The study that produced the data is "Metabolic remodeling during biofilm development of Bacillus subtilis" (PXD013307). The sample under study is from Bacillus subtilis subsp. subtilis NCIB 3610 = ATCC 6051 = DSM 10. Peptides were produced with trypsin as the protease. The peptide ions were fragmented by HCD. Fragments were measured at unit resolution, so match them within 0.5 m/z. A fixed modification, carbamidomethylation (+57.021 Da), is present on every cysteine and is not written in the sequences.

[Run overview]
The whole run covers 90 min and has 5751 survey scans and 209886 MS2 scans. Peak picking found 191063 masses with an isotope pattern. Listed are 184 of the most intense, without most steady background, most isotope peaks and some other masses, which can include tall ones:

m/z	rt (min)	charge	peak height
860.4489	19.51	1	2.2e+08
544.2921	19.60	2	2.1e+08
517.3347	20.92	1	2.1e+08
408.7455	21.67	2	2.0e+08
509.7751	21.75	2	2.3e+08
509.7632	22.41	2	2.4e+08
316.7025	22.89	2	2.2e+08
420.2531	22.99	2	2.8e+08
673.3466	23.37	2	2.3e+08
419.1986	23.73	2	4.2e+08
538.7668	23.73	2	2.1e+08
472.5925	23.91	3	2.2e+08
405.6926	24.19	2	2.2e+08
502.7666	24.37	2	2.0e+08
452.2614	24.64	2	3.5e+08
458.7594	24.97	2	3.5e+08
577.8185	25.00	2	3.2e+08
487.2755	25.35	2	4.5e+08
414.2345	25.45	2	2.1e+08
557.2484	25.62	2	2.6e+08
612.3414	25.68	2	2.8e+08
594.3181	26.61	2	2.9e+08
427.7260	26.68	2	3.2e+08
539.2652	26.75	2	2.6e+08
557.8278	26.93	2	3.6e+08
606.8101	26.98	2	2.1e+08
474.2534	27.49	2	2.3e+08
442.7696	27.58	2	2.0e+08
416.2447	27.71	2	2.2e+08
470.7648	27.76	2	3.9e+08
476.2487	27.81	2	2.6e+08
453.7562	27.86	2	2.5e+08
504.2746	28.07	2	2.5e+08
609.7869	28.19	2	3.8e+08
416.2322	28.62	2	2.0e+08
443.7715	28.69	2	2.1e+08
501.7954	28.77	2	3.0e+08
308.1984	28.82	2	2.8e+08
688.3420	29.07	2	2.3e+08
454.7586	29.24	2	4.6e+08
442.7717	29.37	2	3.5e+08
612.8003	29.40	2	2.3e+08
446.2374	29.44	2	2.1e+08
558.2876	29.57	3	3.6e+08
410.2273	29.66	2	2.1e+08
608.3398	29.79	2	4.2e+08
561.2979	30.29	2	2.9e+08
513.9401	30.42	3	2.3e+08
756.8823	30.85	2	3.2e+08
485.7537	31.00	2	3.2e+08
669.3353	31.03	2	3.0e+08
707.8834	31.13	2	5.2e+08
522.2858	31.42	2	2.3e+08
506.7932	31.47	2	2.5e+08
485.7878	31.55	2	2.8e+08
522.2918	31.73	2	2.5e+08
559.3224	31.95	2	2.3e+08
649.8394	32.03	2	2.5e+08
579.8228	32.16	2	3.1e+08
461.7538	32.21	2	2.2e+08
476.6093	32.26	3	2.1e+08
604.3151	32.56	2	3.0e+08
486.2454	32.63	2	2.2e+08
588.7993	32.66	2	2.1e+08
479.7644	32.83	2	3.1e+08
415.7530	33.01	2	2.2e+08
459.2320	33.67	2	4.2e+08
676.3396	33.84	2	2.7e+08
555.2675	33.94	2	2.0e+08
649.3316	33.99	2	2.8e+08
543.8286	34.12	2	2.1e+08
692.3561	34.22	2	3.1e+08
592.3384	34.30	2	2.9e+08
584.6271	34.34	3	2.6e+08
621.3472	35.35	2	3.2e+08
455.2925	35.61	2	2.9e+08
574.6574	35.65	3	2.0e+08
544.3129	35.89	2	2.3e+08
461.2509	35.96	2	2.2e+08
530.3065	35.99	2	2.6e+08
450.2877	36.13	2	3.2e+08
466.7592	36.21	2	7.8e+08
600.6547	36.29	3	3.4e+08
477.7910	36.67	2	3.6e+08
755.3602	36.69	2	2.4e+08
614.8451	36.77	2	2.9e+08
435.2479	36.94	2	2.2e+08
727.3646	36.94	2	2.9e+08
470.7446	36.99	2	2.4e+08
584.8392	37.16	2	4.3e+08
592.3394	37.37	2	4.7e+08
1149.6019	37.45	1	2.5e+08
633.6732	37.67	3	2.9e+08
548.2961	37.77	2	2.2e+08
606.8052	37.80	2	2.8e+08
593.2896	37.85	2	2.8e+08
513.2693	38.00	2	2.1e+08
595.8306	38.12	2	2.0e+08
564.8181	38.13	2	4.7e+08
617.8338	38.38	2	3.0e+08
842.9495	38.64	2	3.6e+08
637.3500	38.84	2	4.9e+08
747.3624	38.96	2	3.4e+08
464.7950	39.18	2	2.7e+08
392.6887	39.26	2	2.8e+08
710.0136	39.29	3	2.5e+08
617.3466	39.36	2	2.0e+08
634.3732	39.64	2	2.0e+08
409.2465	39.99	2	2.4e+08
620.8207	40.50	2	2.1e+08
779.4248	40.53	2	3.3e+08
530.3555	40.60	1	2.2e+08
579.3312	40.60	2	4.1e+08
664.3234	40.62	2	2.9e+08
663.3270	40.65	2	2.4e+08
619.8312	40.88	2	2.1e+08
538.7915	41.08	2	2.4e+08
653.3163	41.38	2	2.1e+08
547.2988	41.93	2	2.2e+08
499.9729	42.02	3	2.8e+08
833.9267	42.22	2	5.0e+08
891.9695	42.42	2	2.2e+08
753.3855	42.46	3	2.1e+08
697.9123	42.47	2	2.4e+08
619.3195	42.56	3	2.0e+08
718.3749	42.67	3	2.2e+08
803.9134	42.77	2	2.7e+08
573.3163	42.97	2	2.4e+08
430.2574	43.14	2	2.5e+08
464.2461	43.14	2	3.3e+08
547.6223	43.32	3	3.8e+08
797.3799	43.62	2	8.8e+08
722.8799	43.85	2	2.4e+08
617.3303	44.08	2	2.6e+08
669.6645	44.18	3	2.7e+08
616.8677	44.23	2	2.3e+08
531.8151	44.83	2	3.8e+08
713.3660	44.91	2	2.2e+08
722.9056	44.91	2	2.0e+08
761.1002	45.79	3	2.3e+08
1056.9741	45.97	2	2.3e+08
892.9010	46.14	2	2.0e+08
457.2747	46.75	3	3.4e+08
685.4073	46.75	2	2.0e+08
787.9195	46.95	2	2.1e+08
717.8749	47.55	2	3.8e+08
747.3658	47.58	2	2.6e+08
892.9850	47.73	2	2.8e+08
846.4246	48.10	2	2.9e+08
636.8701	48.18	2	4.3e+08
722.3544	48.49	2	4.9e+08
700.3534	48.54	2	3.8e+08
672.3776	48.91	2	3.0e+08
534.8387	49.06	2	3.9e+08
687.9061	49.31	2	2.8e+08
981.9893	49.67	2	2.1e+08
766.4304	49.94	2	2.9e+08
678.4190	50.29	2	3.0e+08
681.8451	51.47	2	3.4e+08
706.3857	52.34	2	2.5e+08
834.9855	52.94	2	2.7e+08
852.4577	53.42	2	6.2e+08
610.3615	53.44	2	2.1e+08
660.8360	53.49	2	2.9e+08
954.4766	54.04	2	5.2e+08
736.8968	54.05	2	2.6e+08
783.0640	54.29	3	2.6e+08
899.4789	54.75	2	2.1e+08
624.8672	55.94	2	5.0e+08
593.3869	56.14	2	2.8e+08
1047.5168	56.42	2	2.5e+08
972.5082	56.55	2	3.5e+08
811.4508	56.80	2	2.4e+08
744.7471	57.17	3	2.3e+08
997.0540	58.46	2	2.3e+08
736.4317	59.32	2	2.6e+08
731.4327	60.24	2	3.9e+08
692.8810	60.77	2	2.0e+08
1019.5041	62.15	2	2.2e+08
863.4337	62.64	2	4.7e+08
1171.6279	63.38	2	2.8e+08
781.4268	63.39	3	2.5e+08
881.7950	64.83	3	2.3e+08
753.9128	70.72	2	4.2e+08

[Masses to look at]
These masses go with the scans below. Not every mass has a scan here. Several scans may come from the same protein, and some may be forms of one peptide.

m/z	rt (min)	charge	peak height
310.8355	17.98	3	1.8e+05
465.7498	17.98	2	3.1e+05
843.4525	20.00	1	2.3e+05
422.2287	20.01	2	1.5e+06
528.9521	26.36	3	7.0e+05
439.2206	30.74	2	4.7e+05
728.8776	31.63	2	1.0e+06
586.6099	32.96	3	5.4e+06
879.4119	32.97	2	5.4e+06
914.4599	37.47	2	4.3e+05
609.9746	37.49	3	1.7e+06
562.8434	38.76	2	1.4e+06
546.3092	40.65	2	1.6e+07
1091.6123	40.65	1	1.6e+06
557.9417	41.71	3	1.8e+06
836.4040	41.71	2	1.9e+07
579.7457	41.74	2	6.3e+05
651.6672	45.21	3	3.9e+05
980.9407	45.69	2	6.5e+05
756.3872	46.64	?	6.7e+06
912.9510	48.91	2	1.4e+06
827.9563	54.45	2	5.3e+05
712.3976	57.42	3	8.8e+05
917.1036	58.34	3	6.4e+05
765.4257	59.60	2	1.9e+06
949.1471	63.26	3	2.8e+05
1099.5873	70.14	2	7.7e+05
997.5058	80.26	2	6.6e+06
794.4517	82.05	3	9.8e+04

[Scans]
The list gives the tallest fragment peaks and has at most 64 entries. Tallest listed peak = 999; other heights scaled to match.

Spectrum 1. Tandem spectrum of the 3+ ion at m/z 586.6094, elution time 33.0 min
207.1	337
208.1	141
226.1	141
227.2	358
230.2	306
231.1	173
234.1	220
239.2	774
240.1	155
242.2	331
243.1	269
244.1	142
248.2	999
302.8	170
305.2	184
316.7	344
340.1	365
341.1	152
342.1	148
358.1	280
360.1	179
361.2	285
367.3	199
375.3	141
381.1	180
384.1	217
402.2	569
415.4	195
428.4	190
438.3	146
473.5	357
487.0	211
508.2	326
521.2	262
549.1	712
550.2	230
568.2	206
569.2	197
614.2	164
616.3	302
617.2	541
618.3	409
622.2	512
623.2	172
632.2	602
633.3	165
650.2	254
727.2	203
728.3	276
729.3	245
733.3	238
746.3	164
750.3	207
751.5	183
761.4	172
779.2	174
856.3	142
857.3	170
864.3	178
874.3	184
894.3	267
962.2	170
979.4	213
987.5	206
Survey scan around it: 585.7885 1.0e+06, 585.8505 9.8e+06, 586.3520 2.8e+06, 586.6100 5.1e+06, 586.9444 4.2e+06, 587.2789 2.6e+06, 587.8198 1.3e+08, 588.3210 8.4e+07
Proposed peptide: HTYFTEDNQNFITK (confident, 99%)
Marked peaks:
248.2: y2
361.2: y3
384.1: b3-H2O
402.2: b3
508.2: y4
521.2: a4
549.1: b4
550.2: b4 iso1
622.2: y5
623.2: y5 iso1
632.2: b5-H2O
633.3: b5-H2O iso1
650.2: b5
733.3: y6-NH3
750.3: y6
779.2: b6
864.3: y7
894.3: b7
979.4: y8

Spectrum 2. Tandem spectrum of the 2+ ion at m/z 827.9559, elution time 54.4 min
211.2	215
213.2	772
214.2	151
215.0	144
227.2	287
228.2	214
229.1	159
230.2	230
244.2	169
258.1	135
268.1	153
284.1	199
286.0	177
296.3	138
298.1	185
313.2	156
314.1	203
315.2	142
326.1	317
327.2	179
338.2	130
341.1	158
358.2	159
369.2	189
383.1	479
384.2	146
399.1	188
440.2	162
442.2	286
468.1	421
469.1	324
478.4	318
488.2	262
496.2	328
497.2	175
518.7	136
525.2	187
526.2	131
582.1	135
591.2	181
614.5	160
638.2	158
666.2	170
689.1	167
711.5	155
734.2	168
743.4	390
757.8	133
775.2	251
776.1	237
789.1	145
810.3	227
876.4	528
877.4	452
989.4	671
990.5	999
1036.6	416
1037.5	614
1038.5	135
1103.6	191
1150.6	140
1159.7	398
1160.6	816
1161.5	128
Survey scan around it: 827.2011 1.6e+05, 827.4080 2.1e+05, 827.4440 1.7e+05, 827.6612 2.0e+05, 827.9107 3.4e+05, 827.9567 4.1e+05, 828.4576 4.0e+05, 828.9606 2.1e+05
Proposed peptide: GLPDLGIITSAEIAER (confident, 99%)
Marked peaks:
268.1: b3
286.0: y2-H2O
383.1: b4
384.2: b4 iso1
468.1: a5
488.2: y4
496.2: b5
525.2: a6
638.2: a7
666.2: b7
743.4: y14(2+)
775.2: y7
876.4: y8
989.4: y9
1159.7: y11

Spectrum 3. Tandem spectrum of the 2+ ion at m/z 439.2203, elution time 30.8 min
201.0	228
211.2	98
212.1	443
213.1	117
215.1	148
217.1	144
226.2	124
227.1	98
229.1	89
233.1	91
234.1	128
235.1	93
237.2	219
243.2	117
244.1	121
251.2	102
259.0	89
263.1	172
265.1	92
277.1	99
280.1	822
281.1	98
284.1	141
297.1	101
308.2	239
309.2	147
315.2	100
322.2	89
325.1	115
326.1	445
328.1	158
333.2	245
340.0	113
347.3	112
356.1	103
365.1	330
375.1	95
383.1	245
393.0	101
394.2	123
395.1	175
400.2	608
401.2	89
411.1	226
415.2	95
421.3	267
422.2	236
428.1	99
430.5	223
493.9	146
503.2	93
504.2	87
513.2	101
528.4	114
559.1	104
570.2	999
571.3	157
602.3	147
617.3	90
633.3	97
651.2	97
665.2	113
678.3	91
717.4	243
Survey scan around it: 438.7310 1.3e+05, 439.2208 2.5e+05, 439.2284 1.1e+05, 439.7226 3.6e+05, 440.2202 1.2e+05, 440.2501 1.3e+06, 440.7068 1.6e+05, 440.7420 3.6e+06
Proposed peptide: CFGLPQR (tentative, 60%); alternatively other (tentative, 40%)
Marked peaks:
280.1: a2
365.1: b3
383.1: y3-NH3
400.2: y3
401.2: y3 iso1
430.5: prec-H2O(2+)
570.2: y5
571.3: y5 iso1
717.4: y6

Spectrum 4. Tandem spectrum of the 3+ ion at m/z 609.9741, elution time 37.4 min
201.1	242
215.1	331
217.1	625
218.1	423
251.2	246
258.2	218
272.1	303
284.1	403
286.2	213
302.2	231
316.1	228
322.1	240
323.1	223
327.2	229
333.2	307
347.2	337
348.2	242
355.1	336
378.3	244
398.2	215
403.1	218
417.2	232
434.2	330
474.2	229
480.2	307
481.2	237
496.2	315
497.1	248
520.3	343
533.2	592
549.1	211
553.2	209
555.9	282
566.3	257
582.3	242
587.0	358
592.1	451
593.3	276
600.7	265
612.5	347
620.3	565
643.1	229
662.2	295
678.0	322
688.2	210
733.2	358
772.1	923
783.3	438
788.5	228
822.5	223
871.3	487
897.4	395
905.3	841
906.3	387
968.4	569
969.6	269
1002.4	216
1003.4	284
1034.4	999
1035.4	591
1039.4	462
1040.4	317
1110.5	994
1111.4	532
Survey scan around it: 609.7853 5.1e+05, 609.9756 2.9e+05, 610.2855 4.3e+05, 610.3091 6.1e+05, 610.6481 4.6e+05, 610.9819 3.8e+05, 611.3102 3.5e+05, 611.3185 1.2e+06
Proposed peptide: LATSTMIAAANYADMKR (confident, 99%)
Marked peaks:
258.2: a3
286.2: b3 or y2-NH3
347.2: y9(3+)
355.1: b4-H2O
417.2: y3-NH3
434.2: y3
474.2: b5
520.3: y9(2+)
549.1: y4
555.9: y10(2+)
612.5: y11(2+)
620.3: y5
678.0: y12(2+)
772.1: y14(2+)
783.3: y6
822.5: y15(2+)
897.4: y7
968.4: y8
969.6: y8 iso1
1039.4: y9
1040.4: y9 iso1
1110.5: y10
1111.4: y10 iso1

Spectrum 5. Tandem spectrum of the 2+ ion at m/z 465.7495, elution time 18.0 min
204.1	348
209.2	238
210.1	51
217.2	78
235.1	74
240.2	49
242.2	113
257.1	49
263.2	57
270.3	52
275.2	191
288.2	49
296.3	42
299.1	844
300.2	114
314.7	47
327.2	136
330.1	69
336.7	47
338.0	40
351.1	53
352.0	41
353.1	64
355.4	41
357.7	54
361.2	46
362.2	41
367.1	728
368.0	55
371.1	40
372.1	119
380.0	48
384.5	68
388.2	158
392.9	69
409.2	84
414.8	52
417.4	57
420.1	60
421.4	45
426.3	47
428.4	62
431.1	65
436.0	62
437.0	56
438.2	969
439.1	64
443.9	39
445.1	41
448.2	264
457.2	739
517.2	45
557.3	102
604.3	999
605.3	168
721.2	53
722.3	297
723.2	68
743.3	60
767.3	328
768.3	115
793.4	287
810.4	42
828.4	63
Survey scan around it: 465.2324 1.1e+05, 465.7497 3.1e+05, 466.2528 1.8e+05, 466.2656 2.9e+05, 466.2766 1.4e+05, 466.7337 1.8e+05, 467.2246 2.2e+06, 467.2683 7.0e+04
Proposed peptide: YYSEIKK (confident, 99%)
Marked peaks:
275.2: y2
299.1: a2
327.2: b2
388.2: y3
457.2: prec-H2O(2+)
517.2: y4
604.3: y5
605.3: y5 iso1
767.3: y6
768.3: y6 iso1

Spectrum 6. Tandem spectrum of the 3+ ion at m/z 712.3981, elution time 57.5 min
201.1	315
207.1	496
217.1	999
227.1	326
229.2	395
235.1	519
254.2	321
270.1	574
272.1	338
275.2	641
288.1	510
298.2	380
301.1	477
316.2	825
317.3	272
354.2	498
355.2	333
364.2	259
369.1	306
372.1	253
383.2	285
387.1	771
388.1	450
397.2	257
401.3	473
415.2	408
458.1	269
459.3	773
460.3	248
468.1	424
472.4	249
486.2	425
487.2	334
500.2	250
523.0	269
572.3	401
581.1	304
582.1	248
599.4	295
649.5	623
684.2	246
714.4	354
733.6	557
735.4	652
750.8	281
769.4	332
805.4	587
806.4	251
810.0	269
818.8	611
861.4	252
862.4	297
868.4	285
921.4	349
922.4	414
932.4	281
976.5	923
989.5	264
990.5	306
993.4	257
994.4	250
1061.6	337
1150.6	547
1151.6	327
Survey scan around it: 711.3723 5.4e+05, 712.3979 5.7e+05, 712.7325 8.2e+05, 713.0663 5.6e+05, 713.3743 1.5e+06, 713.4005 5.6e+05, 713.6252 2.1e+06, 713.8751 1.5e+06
Proposed peptide: IASEVVATTLNDWYIAIKK (confident, 99%)
Marked peaks:
272.1: b3
275.2: y2
383.2: b4-H2O
401.3: b4
459.3: y4
460.3: y4 iso1
500.2: b5
572.3: y5
733.6: y12(2+)
735.4: y6
769.4: y13(2+)
818.8: y14(2+)
868.4: y15(2+)
921.4: y7
932.4: y16(2+)
976.5: y17(2+)
1150.6: y9
1151.6: y9 iso1

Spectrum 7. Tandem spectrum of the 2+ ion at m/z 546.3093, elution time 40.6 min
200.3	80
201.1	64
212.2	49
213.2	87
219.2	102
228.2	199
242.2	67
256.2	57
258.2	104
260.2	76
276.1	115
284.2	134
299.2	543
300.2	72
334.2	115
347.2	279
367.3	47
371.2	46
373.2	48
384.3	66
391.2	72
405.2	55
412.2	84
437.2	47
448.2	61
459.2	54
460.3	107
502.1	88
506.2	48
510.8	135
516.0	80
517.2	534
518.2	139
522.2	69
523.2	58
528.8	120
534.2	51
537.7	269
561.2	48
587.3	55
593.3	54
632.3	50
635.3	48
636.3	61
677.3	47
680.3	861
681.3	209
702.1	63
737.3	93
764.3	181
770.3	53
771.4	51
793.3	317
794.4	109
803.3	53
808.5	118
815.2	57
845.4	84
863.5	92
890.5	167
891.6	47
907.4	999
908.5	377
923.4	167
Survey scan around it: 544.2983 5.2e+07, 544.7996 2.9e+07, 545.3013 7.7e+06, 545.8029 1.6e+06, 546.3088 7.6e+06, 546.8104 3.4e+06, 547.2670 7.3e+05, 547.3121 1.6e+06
Proposed peptide: AINLYGLAEK (confident, 99%)
Marked peaks:
258.2: y2-H2O
276.1: y2
299.2: b3
347.2: y3
384.3: a4
412.2: b4
460.3: y4
510.8: y9(2+)
517.2: y5
518.2: y5 iso1
632.3: b6
680.3: y6
681.3: y6 iso1
793.3: y7
794.4: y7 iso1
890.5: y8-NH3
891.6: y8-NH3 iso1
907.4: y8
908.5: y8 iso1

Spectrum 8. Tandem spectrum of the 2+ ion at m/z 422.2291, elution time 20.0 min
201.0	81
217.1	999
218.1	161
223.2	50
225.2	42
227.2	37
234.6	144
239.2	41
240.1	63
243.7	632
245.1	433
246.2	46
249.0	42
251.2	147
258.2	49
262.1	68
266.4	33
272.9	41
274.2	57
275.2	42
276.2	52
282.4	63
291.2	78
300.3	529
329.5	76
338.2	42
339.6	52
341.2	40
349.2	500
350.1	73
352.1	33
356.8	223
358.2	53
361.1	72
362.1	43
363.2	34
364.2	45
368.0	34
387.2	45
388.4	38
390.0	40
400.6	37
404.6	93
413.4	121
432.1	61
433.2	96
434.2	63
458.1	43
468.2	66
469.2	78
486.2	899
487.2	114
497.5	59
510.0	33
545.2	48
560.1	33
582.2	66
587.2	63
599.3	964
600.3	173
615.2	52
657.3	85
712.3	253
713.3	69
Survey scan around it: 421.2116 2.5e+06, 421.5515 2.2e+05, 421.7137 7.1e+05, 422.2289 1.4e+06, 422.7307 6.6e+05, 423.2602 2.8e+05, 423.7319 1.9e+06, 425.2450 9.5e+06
Proposed peptide: MLLHSSR (confident, 99%)
Marked peaks:
217.1: a2
227.2: b2-H2O
234.6: y4-H2O(2+)
243.7: y4(2+)
245.1: b2
262.1: y2
300.3: y5(2+)
349.2: y3
350.1: y3 iso1
356.8: y6(2+)
358.2: b3
413.4: prec-H2O(2+)
468.2: y4-H2O
469.2: y4-NH3
486.2: y4
487.2: y4 iso1
599.3: y5
600.3: y5 iso1
712.3: y6
713.3: y6 iso1

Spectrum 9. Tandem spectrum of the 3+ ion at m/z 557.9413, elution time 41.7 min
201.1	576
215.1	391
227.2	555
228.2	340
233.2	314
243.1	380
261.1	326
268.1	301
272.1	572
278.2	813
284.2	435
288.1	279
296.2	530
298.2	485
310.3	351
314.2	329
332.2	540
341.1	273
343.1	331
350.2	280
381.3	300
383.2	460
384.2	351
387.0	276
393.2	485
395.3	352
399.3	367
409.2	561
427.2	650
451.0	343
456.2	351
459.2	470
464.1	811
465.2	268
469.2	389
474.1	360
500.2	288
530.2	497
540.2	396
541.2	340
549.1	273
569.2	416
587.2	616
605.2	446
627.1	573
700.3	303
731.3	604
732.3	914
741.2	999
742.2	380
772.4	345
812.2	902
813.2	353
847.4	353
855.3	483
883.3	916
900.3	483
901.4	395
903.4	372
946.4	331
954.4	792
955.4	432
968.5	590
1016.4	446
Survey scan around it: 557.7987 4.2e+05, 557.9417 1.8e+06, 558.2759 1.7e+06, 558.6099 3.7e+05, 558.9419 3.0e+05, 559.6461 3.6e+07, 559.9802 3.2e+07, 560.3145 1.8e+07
Compared with scan 4, this peptide measures about 156.10 Da lighter. Shared peaks include scan 4's b5. Shifted by that mass: scan 4's y3 to 278.2 (y2 here), y4 to 393.2 (y3 here), y5 to 464.1 (y4 here), y6 to 627.1 (y5 here), y7 to 741.2 (y6 here).
Proposed peptide: LATSTMIAAANYADMK (confident, 99%)
Marked peaks:
278.2: y2
393.2: y3
395.3: b8(2+)
464.1: y4
465.2: y4 iso1
474.1: b5
605.2: b6 or b12(2+)
627.1: y5
741.2: y6
742.2: y6 iso1
812.2: y7
813.2: y7 iso1
883.3: y8
954.4: y9
955.4: y9 iso1

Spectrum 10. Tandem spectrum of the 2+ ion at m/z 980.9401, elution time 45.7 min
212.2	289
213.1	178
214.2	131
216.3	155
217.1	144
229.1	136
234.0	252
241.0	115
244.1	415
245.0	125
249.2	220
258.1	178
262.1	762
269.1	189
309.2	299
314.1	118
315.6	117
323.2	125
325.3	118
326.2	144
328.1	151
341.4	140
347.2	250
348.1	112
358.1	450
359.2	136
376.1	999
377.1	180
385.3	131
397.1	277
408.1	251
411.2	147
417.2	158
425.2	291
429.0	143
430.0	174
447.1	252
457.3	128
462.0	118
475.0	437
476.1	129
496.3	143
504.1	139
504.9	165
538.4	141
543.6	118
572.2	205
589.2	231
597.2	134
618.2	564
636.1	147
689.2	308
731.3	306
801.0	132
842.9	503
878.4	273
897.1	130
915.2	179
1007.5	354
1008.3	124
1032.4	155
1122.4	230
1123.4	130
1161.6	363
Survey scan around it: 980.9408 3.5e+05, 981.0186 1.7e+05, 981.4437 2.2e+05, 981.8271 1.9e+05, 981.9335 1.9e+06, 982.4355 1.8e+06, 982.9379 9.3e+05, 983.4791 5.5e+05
Proposed peptide: CTNVNYSDEFINSLER (confident, 99%)
Marked peaks:
234.0: a2
244.1: b2-H2O
262.1: b2
358.1: b3-H2O
376.1: b3
377.1: b3 iso1
417.2: y3
447.1: a4
457.3: b4-H2O
475.0: b4
476.1: b4 iso1
504.1: y4
572.2: b5-NH3
589.2: b5
618.2: y5
731.3: y6
878.4: y7
1007.5: y8
1008.3: y8 iso1
1122.4: y9
1123.4: y9 iso1

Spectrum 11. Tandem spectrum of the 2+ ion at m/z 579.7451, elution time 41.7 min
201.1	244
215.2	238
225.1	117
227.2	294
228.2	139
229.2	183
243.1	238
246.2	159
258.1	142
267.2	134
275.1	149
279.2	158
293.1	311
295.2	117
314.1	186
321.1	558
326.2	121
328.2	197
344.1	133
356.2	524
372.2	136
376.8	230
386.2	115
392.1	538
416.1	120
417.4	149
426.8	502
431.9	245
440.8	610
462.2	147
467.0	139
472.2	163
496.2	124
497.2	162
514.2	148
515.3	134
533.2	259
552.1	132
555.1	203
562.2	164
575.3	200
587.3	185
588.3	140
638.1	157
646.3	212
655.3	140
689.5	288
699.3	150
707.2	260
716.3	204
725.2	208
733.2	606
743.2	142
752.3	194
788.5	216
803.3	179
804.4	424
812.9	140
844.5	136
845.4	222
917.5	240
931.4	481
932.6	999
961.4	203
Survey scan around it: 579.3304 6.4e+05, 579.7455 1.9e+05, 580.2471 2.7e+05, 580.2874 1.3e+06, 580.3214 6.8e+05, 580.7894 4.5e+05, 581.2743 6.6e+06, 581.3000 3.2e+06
Proposed peptide: unidentified

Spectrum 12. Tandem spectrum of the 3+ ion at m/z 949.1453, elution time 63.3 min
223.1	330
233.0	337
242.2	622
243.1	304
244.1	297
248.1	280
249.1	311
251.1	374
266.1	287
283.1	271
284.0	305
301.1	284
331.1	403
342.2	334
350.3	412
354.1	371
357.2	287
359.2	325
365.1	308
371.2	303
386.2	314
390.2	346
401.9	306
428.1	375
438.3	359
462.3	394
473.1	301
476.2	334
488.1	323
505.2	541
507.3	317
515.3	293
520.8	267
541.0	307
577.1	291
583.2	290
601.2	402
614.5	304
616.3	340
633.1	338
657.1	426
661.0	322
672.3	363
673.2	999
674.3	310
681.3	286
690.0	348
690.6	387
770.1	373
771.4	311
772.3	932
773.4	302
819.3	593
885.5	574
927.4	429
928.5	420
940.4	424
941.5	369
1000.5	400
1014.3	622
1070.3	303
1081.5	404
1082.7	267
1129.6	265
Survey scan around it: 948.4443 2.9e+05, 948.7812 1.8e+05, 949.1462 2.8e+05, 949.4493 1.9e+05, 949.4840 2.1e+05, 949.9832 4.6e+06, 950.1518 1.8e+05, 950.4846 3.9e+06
Proposed peptide: CGSSVGIASPPAVWSPYEDIVGTINIR (fairly confident, 90%)
Marked peaks:
473.1: b5-H2O
515.3: y4
583.2: b13-H2O(2+)
616.3: y5
673.2: y6
674.3: y6 iso1
772.3: y7
773.4: y7 iso1
819.3: b9
885.5: y8
1000.5: y9
1014.3: y18(2+)
1129.6: y10

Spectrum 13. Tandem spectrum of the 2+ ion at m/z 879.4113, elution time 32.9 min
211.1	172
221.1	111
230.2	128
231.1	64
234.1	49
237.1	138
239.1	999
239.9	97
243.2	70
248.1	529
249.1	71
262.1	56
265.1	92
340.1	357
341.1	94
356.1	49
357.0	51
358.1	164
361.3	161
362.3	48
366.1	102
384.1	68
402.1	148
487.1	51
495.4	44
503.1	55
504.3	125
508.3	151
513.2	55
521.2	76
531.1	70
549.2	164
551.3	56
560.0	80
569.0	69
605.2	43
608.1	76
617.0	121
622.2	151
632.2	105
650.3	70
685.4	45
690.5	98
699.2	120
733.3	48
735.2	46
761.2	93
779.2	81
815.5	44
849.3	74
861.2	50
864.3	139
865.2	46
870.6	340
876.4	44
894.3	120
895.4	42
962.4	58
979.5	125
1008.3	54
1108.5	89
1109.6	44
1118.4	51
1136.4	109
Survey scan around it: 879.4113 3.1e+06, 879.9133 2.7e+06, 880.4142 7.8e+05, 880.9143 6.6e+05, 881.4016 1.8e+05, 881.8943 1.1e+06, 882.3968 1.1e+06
The same neutral mass as scan 1, in a different charge state and at about the same time. The peaks in common include scan 1's b5, b6, b7, y2, y3, y4, y7 and y8.
Proposed peptide: HTYFTEDNQNFITK (confident, 99%)
Marked peaks:
211.1: a2
221.1: b2-H2O
230.2: y2-H2O
239.1: b2
248.1: y2
361.3: y3
362.3: y3 iso1
384.1: b3-H2O
402.1: b3
508.3: y4
521.2: a4
531.1: b4-H2O
549.2: b4
622.2: y5 or a5
632.2: b5-H2O
650.3: b5
699.2: b11(2+)
733.3: y6-NH3
761.2: b6-H2O
779.2: b6
864.3: y7
865.2: y7 iso1
870.6: prec-H2O(2+)
876.4: b7-H2O
894.3: b7
895.4: b7 iso1
962.4: y8-NH3
979.5: y8
1008.3: b8
1108.5: y9
1109.6: y9 iso1
1118.4: b9-H2O
1136.4: b9

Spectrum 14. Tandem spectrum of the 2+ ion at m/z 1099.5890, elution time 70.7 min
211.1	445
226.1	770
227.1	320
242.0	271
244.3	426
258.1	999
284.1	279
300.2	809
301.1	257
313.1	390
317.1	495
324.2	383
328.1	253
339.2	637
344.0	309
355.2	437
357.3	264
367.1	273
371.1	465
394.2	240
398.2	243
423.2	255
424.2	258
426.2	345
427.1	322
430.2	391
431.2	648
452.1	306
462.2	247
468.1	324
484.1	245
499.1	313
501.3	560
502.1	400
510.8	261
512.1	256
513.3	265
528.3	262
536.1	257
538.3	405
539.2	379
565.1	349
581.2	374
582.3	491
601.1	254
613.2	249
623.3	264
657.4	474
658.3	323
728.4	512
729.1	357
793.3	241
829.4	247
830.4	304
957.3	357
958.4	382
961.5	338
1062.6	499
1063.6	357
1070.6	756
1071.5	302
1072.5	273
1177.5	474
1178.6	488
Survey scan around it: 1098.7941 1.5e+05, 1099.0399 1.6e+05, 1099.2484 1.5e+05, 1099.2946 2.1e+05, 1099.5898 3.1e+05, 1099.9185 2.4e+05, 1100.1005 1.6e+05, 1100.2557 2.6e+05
Proposed peptide: AADLPLLVDIDTGFGGVLNAAR (fairly confident, 90%)
Marked peaks:
258.1: b3
317.1: y3
371.1: b4
431.2: y4
468.1: b5
581.2: b6
961.5: y10
1062.6: y11
1063.6: y11 iso1
1177.5: y12

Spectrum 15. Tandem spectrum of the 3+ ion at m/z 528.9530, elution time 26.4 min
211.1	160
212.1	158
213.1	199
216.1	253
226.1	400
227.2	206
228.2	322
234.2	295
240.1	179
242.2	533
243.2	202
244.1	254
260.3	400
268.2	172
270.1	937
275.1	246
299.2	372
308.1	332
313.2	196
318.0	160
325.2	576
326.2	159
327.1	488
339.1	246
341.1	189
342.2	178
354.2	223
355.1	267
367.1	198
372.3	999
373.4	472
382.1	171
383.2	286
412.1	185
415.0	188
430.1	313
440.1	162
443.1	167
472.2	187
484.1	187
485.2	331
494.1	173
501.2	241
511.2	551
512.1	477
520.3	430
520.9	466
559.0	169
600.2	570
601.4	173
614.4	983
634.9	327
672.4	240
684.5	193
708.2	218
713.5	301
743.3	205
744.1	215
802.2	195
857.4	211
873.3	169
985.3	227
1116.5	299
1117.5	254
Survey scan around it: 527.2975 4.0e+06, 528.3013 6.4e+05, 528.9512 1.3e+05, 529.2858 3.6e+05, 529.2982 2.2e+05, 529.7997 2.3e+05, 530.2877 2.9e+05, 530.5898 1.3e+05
Proposed peptide: VAAVQMEDQQLPKK (confident, 99%)
Marked peaks:
242.2: b3
275.1: y2
313.2: a4
341.1: b4
354.2: y3-H2O
372.3: y3
485.2: y4
559.0: y9(2+)
600.2: b6
601.4: b6 iso1
672.4: y11(2+)
708.2: y12(2+)
743.3: y13(2+)
985.3: y8
1116.5: y9
1117.5: y9 iso1

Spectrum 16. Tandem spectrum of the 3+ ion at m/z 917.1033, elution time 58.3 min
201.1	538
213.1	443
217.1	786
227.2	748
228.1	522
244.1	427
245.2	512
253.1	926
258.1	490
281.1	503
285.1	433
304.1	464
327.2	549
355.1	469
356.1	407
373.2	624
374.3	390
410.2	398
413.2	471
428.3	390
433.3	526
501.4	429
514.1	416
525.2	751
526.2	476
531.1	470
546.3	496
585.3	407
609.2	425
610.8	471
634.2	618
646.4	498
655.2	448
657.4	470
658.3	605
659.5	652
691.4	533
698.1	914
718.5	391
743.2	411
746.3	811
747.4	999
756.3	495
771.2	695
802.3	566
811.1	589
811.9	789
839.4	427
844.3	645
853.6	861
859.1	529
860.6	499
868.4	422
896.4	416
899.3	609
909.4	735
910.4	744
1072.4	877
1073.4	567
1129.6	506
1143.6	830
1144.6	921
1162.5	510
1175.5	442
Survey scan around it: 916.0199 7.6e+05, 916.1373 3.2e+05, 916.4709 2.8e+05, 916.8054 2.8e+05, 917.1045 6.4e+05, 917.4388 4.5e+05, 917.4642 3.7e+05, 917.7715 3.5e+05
Proposed peptide: KLFDEMEEDQEVLAYYSLLEER (confident, 99%)
Marked peaks:
304.1: y2
433.3: y3
546.3: y4
659.5: y5
698.1: b11(2+)
743.2: y12(2+)
746.3: y6
747.4: b12(2+)
839.4: b14(2+)
909.4: y7
1072.4: y8
1073.4: y8 iso1
1143.6: y9

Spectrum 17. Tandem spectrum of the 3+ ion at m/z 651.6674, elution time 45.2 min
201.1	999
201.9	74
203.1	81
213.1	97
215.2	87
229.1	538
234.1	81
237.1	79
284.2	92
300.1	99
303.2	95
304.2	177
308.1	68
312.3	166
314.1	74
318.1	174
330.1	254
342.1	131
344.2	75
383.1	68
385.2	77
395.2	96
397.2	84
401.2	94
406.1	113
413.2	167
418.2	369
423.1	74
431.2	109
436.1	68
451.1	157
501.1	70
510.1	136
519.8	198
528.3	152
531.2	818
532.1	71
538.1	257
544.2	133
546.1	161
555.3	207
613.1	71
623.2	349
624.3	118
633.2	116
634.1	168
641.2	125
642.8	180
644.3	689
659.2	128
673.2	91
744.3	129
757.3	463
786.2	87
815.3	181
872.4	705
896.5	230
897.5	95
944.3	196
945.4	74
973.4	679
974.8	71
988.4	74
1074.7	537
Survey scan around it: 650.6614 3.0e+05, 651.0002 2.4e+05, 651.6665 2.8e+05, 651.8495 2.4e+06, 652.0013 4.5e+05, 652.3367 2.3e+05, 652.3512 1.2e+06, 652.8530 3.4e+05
Proposed peptide: KLAEIPDEIEAAEFYSK (fairly confident, 90%)
Marked peaks:
234.1: y2
397.2: y3
544.2: y4
555.3: b5
641.2: b12(2+)
673.2: y5
744.3: y6
815.3: y7
896.5: b8
897.5: b8 iso1
944.3: y8
945.4: y8 iso1

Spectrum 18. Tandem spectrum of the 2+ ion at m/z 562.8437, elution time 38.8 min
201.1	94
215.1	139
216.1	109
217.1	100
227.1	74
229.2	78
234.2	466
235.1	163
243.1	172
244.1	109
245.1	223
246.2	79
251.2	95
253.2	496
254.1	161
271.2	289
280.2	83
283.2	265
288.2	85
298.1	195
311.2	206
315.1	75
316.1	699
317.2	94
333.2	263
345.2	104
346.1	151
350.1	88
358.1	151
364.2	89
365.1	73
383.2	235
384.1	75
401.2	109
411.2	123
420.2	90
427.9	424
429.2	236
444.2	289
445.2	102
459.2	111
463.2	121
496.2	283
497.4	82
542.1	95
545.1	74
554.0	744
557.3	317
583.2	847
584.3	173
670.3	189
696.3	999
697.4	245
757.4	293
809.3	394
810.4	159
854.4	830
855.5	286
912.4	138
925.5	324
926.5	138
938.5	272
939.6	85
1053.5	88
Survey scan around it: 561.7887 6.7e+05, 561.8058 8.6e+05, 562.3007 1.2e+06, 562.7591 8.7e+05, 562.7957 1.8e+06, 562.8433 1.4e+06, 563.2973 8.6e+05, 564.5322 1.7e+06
Proposed peptide: QAAPSLIVVAR (confident, 99%)
Marked peaks:
229.2: y2-NH3
243.1: a3
271.2: b3
345.2: y3
350.1: b4-H2O
427.9: y8(2+)
444.2: y4
445.2: y4 iso1
463.2: y9(2+)
554.0: prec-H2O(2+)
557.3: y5
670.3: y6
757.4: y7
854.4: y8
855.5: y8 iso1
925.5: y9
926.5: y9 iso1

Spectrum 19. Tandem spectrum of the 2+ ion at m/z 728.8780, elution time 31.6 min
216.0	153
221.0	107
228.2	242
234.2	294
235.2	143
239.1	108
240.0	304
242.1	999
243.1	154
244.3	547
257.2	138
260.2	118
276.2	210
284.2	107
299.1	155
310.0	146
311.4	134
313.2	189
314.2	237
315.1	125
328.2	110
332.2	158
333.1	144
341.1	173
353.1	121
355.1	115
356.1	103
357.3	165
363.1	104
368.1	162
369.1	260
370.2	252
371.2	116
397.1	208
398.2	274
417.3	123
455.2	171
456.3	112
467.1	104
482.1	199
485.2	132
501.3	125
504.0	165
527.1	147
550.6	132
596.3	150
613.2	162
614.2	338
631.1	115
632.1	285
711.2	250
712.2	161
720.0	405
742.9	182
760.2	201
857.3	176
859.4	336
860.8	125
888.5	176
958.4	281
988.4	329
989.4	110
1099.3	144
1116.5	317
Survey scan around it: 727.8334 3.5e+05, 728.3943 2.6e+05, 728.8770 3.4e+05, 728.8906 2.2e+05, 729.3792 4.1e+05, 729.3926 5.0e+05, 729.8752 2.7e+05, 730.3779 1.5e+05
Relative to scan 15, this peptide measures about 128.10 Da lighter. Recurring here: scan 15's b3 and b4. Shifted by that mass: scan 15's y3 to 244.3 (y2 here), y4 to 357.3 (y3 here), y8 to 857.3 (y7 here), y9 to 988.4 (y8 here).
Proposed peptide: VAAVQMEDQQLPK (confident, 99%)
Marked peaks:
242.1: b3
244.3: y2
313.2: a4
341.1: b4
357.3: y3
485.2: y4
596.3: y5-NH3
613.2: y5
720.0: prec-H2O(2+)
857.3: y7
988.4: y8
989.4: y8 iso1
1116.5: y9

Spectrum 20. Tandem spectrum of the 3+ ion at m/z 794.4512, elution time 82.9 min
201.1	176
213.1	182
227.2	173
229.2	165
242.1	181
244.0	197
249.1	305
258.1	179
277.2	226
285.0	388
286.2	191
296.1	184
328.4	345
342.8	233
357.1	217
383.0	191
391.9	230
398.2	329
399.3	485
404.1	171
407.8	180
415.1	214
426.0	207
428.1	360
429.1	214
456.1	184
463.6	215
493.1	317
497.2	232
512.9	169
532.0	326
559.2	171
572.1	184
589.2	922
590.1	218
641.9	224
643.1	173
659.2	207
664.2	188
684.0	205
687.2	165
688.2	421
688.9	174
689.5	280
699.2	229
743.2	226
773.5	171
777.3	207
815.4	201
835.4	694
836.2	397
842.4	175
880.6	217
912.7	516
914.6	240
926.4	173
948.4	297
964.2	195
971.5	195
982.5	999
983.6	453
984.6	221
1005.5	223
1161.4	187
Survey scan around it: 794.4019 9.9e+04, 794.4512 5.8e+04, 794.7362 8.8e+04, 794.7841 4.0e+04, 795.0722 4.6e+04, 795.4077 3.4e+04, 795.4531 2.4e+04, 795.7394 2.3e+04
Proposed peptide: no peptide assigned

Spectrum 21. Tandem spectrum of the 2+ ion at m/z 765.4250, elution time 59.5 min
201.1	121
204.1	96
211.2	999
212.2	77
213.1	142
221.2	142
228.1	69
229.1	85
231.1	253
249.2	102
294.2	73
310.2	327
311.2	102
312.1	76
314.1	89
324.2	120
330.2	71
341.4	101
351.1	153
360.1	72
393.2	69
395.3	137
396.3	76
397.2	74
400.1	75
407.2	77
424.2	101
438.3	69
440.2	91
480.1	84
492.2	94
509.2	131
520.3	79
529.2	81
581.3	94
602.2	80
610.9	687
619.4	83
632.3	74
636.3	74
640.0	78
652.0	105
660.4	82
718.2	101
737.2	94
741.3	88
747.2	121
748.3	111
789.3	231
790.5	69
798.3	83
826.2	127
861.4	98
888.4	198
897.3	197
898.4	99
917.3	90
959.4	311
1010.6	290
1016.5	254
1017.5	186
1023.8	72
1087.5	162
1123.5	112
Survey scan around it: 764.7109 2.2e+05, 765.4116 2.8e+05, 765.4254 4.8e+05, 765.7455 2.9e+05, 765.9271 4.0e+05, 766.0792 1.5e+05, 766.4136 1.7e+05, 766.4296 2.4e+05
Proposed peptide: IPVPLLANMTEFGK (confident, 99%)
Marked peaks:
204.1: y2
211.2: b2
310.2: b3
351.1: y3
407.2: b4
480.1: y4
492.2: a5
520.3: b5
581.3: y5
610.9: y11(2+)
660.4: y12(2+)
826.2: y7
897.3: y8
898.4: y8 iso1
1010.6: y9
1123.5: y10

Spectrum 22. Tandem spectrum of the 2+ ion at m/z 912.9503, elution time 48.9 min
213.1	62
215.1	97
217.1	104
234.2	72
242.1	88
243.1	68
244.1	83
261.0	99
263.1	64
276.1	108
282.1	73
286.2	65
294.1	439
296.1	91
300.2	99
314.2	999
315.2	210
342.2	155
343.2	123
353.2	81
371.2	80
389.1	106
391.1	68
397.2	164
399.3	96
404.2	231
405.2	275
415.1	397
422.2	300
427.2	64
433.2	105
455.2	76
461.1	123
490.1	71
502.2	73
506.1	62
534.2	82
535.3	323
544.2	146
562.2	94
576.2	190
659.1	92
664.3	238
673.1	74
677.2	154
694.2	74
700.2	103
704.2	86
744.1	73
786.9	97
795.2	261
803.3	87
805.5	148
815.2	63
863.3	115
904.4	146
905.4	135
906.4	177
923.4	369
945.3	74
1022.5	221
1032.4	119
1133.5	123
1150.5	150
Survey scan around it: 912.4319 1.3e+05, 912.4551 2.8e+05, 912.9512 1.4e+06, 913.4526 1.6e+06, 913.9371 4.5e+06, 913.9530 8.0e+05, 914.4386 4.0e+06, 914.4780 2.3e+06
Relative to scan 17, the neutral mass is about 128.09 Da lighter. Shared peaks include scan 17's y2, y3, y4, y5, y6 and y7. Shifted by that mass: that scan's b5 to 427.2 (b4 here).
Proposed peptide: LAEIPDEIEAAEFYSK (confident, 99%)
Marked peaks:
217.1: y2-NH3
234.2: y2
286.2: a3
296.1: b3-H2O
314.2: b3
397.2: y3
399.3: a4
427.2: b4
506.1: b5-H2O
544.2: y4
673.1: y5
744.1: y6
815.2: y7
863.3: b8-H2O

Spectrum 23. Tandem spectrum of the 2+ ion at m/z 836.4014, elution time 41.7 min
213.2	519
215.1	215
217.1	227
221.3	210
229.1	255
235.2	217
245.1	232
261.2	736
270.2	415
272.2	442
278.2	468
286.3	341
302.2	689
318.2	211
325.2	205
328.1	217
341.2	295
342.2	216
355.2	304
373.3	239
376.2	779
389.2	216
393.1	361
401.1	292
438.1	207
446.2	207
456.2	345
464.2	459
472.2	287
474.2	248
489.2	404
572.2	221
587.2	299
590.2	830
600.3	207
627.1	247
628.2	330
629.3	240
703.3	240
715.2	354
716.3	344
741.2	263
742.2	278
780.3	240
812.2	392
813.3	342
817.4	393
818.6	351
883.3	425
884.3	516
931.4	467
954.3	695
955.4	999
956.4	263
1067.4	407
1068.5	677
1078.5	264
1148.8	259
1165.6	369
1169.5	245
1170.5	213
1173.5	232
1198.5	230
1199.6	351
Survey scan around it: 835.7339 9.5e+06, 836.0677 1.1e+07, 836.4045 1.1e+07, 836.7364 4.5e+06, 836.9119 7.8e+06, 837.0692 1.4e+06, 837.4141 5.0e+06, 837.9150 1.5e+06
Same neutral mass as scan 9, at another charge and at about the same time. The peaks in common include that scan's y2, y3, y4, y5, y6, y7, y8 and y9.
Proposed peptide: LATSTMIAAANYADMK (fairly confident, 90%)
Marked peaks:
278.2: y2
355.2: b4-H2O
393.1: y3
446.2: a5
456.2: b5-H2O
464.2: y4
474.2: b5
587.2: b6-H2O
600.3: y11(2+)
627.1: y5
741.2: y6
780.3: y15(2+)
812.2: y7
883.3: y8
931.4: b10
954.3: y9
1067.4: y10
1198.5: y11

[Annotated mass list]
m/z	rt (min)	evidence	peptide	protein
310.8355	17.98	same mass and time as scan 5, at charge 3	YYSEIKK	rapK
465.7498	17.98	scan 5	YYSEIKK	rapK
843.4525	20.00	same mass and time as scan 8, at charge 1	MLLHSSR	rapK
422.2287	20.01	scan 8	MLLHSSR	rapK
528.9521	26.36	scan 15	VAAVQMEDQQLPKK	mmgF
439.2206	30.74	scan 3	CFGLPQR (uncertain)	ydiP, if the peptide is right
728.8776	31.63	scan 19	VAAVQMEDQQLPK	mmgF
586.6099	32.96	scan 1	HTYFTEDNQNFITK	rapK
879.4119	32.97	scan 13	HTYFTEDNQNFITK	rapK
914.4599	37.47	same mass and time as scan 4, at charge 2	LATSTMIAAANYADMKR	rapK
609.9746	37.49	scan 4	LATSTMIAAANYADMKR	rapK
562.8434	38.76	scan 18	QAAPSLIVVAR	mmgF
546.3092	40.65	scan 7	AINLYGLAEK	rapK
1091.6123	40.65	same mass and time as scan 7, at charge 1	AINLYGLAEK	rapK
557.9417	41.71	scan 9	LATSTMIAAANYADMK	rapK
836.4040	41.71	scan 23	LATSTMIAAANYADMK	rapK
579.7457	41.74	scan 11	unknown	-
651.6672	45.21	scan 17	KLAEIPDEIEAAEFYSK	rapK
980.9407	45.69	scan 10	CTNVNYSDEFINSLER	ydiP
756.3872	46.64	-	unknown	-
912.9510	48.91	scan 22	LAEIPDEIEAAEFYSK	rapK
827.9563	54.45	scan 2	GLPDLGIITSAEIAER	mmgF
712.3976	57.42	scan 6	IASEVVATTLNDWYIAIKK	rapK
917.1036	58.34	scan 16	KLFDEMEEDQEVLAYYSLLEER	rapK
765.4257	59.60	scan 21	IPVPLLANMTEFGK	mmgF
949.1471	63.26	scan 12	CGSSVGIASPPAVWSPYEDIVGTINIR	ydiP
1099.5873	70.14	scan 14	AADLPLLVDIDTGFGGVLNAAR	mmgF
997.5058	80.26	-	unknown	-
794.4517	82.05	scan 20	unknown	-

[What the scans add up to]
- Scans 1, 4, 5, 6, 7, 8, 9, 13, 16, 17, 22 and 23: 10 peptides of Regulatory protein RapK (rapK, O34930). These scans cover residues 4-22, 31-58, 61-67, 74-87, 113-139 and 174-190 of its 371 residues.
- Scans 2, 14, 15, 18, 19 and 21: 6 peptides of 2-methylisocitrate lyase (mmgF, P54528). These scans cover residues 62-77, 84-105, 115-128, 152-162 and 207-220 of its 301 residues.
- Scans 10 and 12: 2 peptides of Type II methyltransferase M2.BsuMI (ydiP, O34680). These scans cover residues 218-244 and 365-380 of its 389 residues. Scan 3 may belong here too.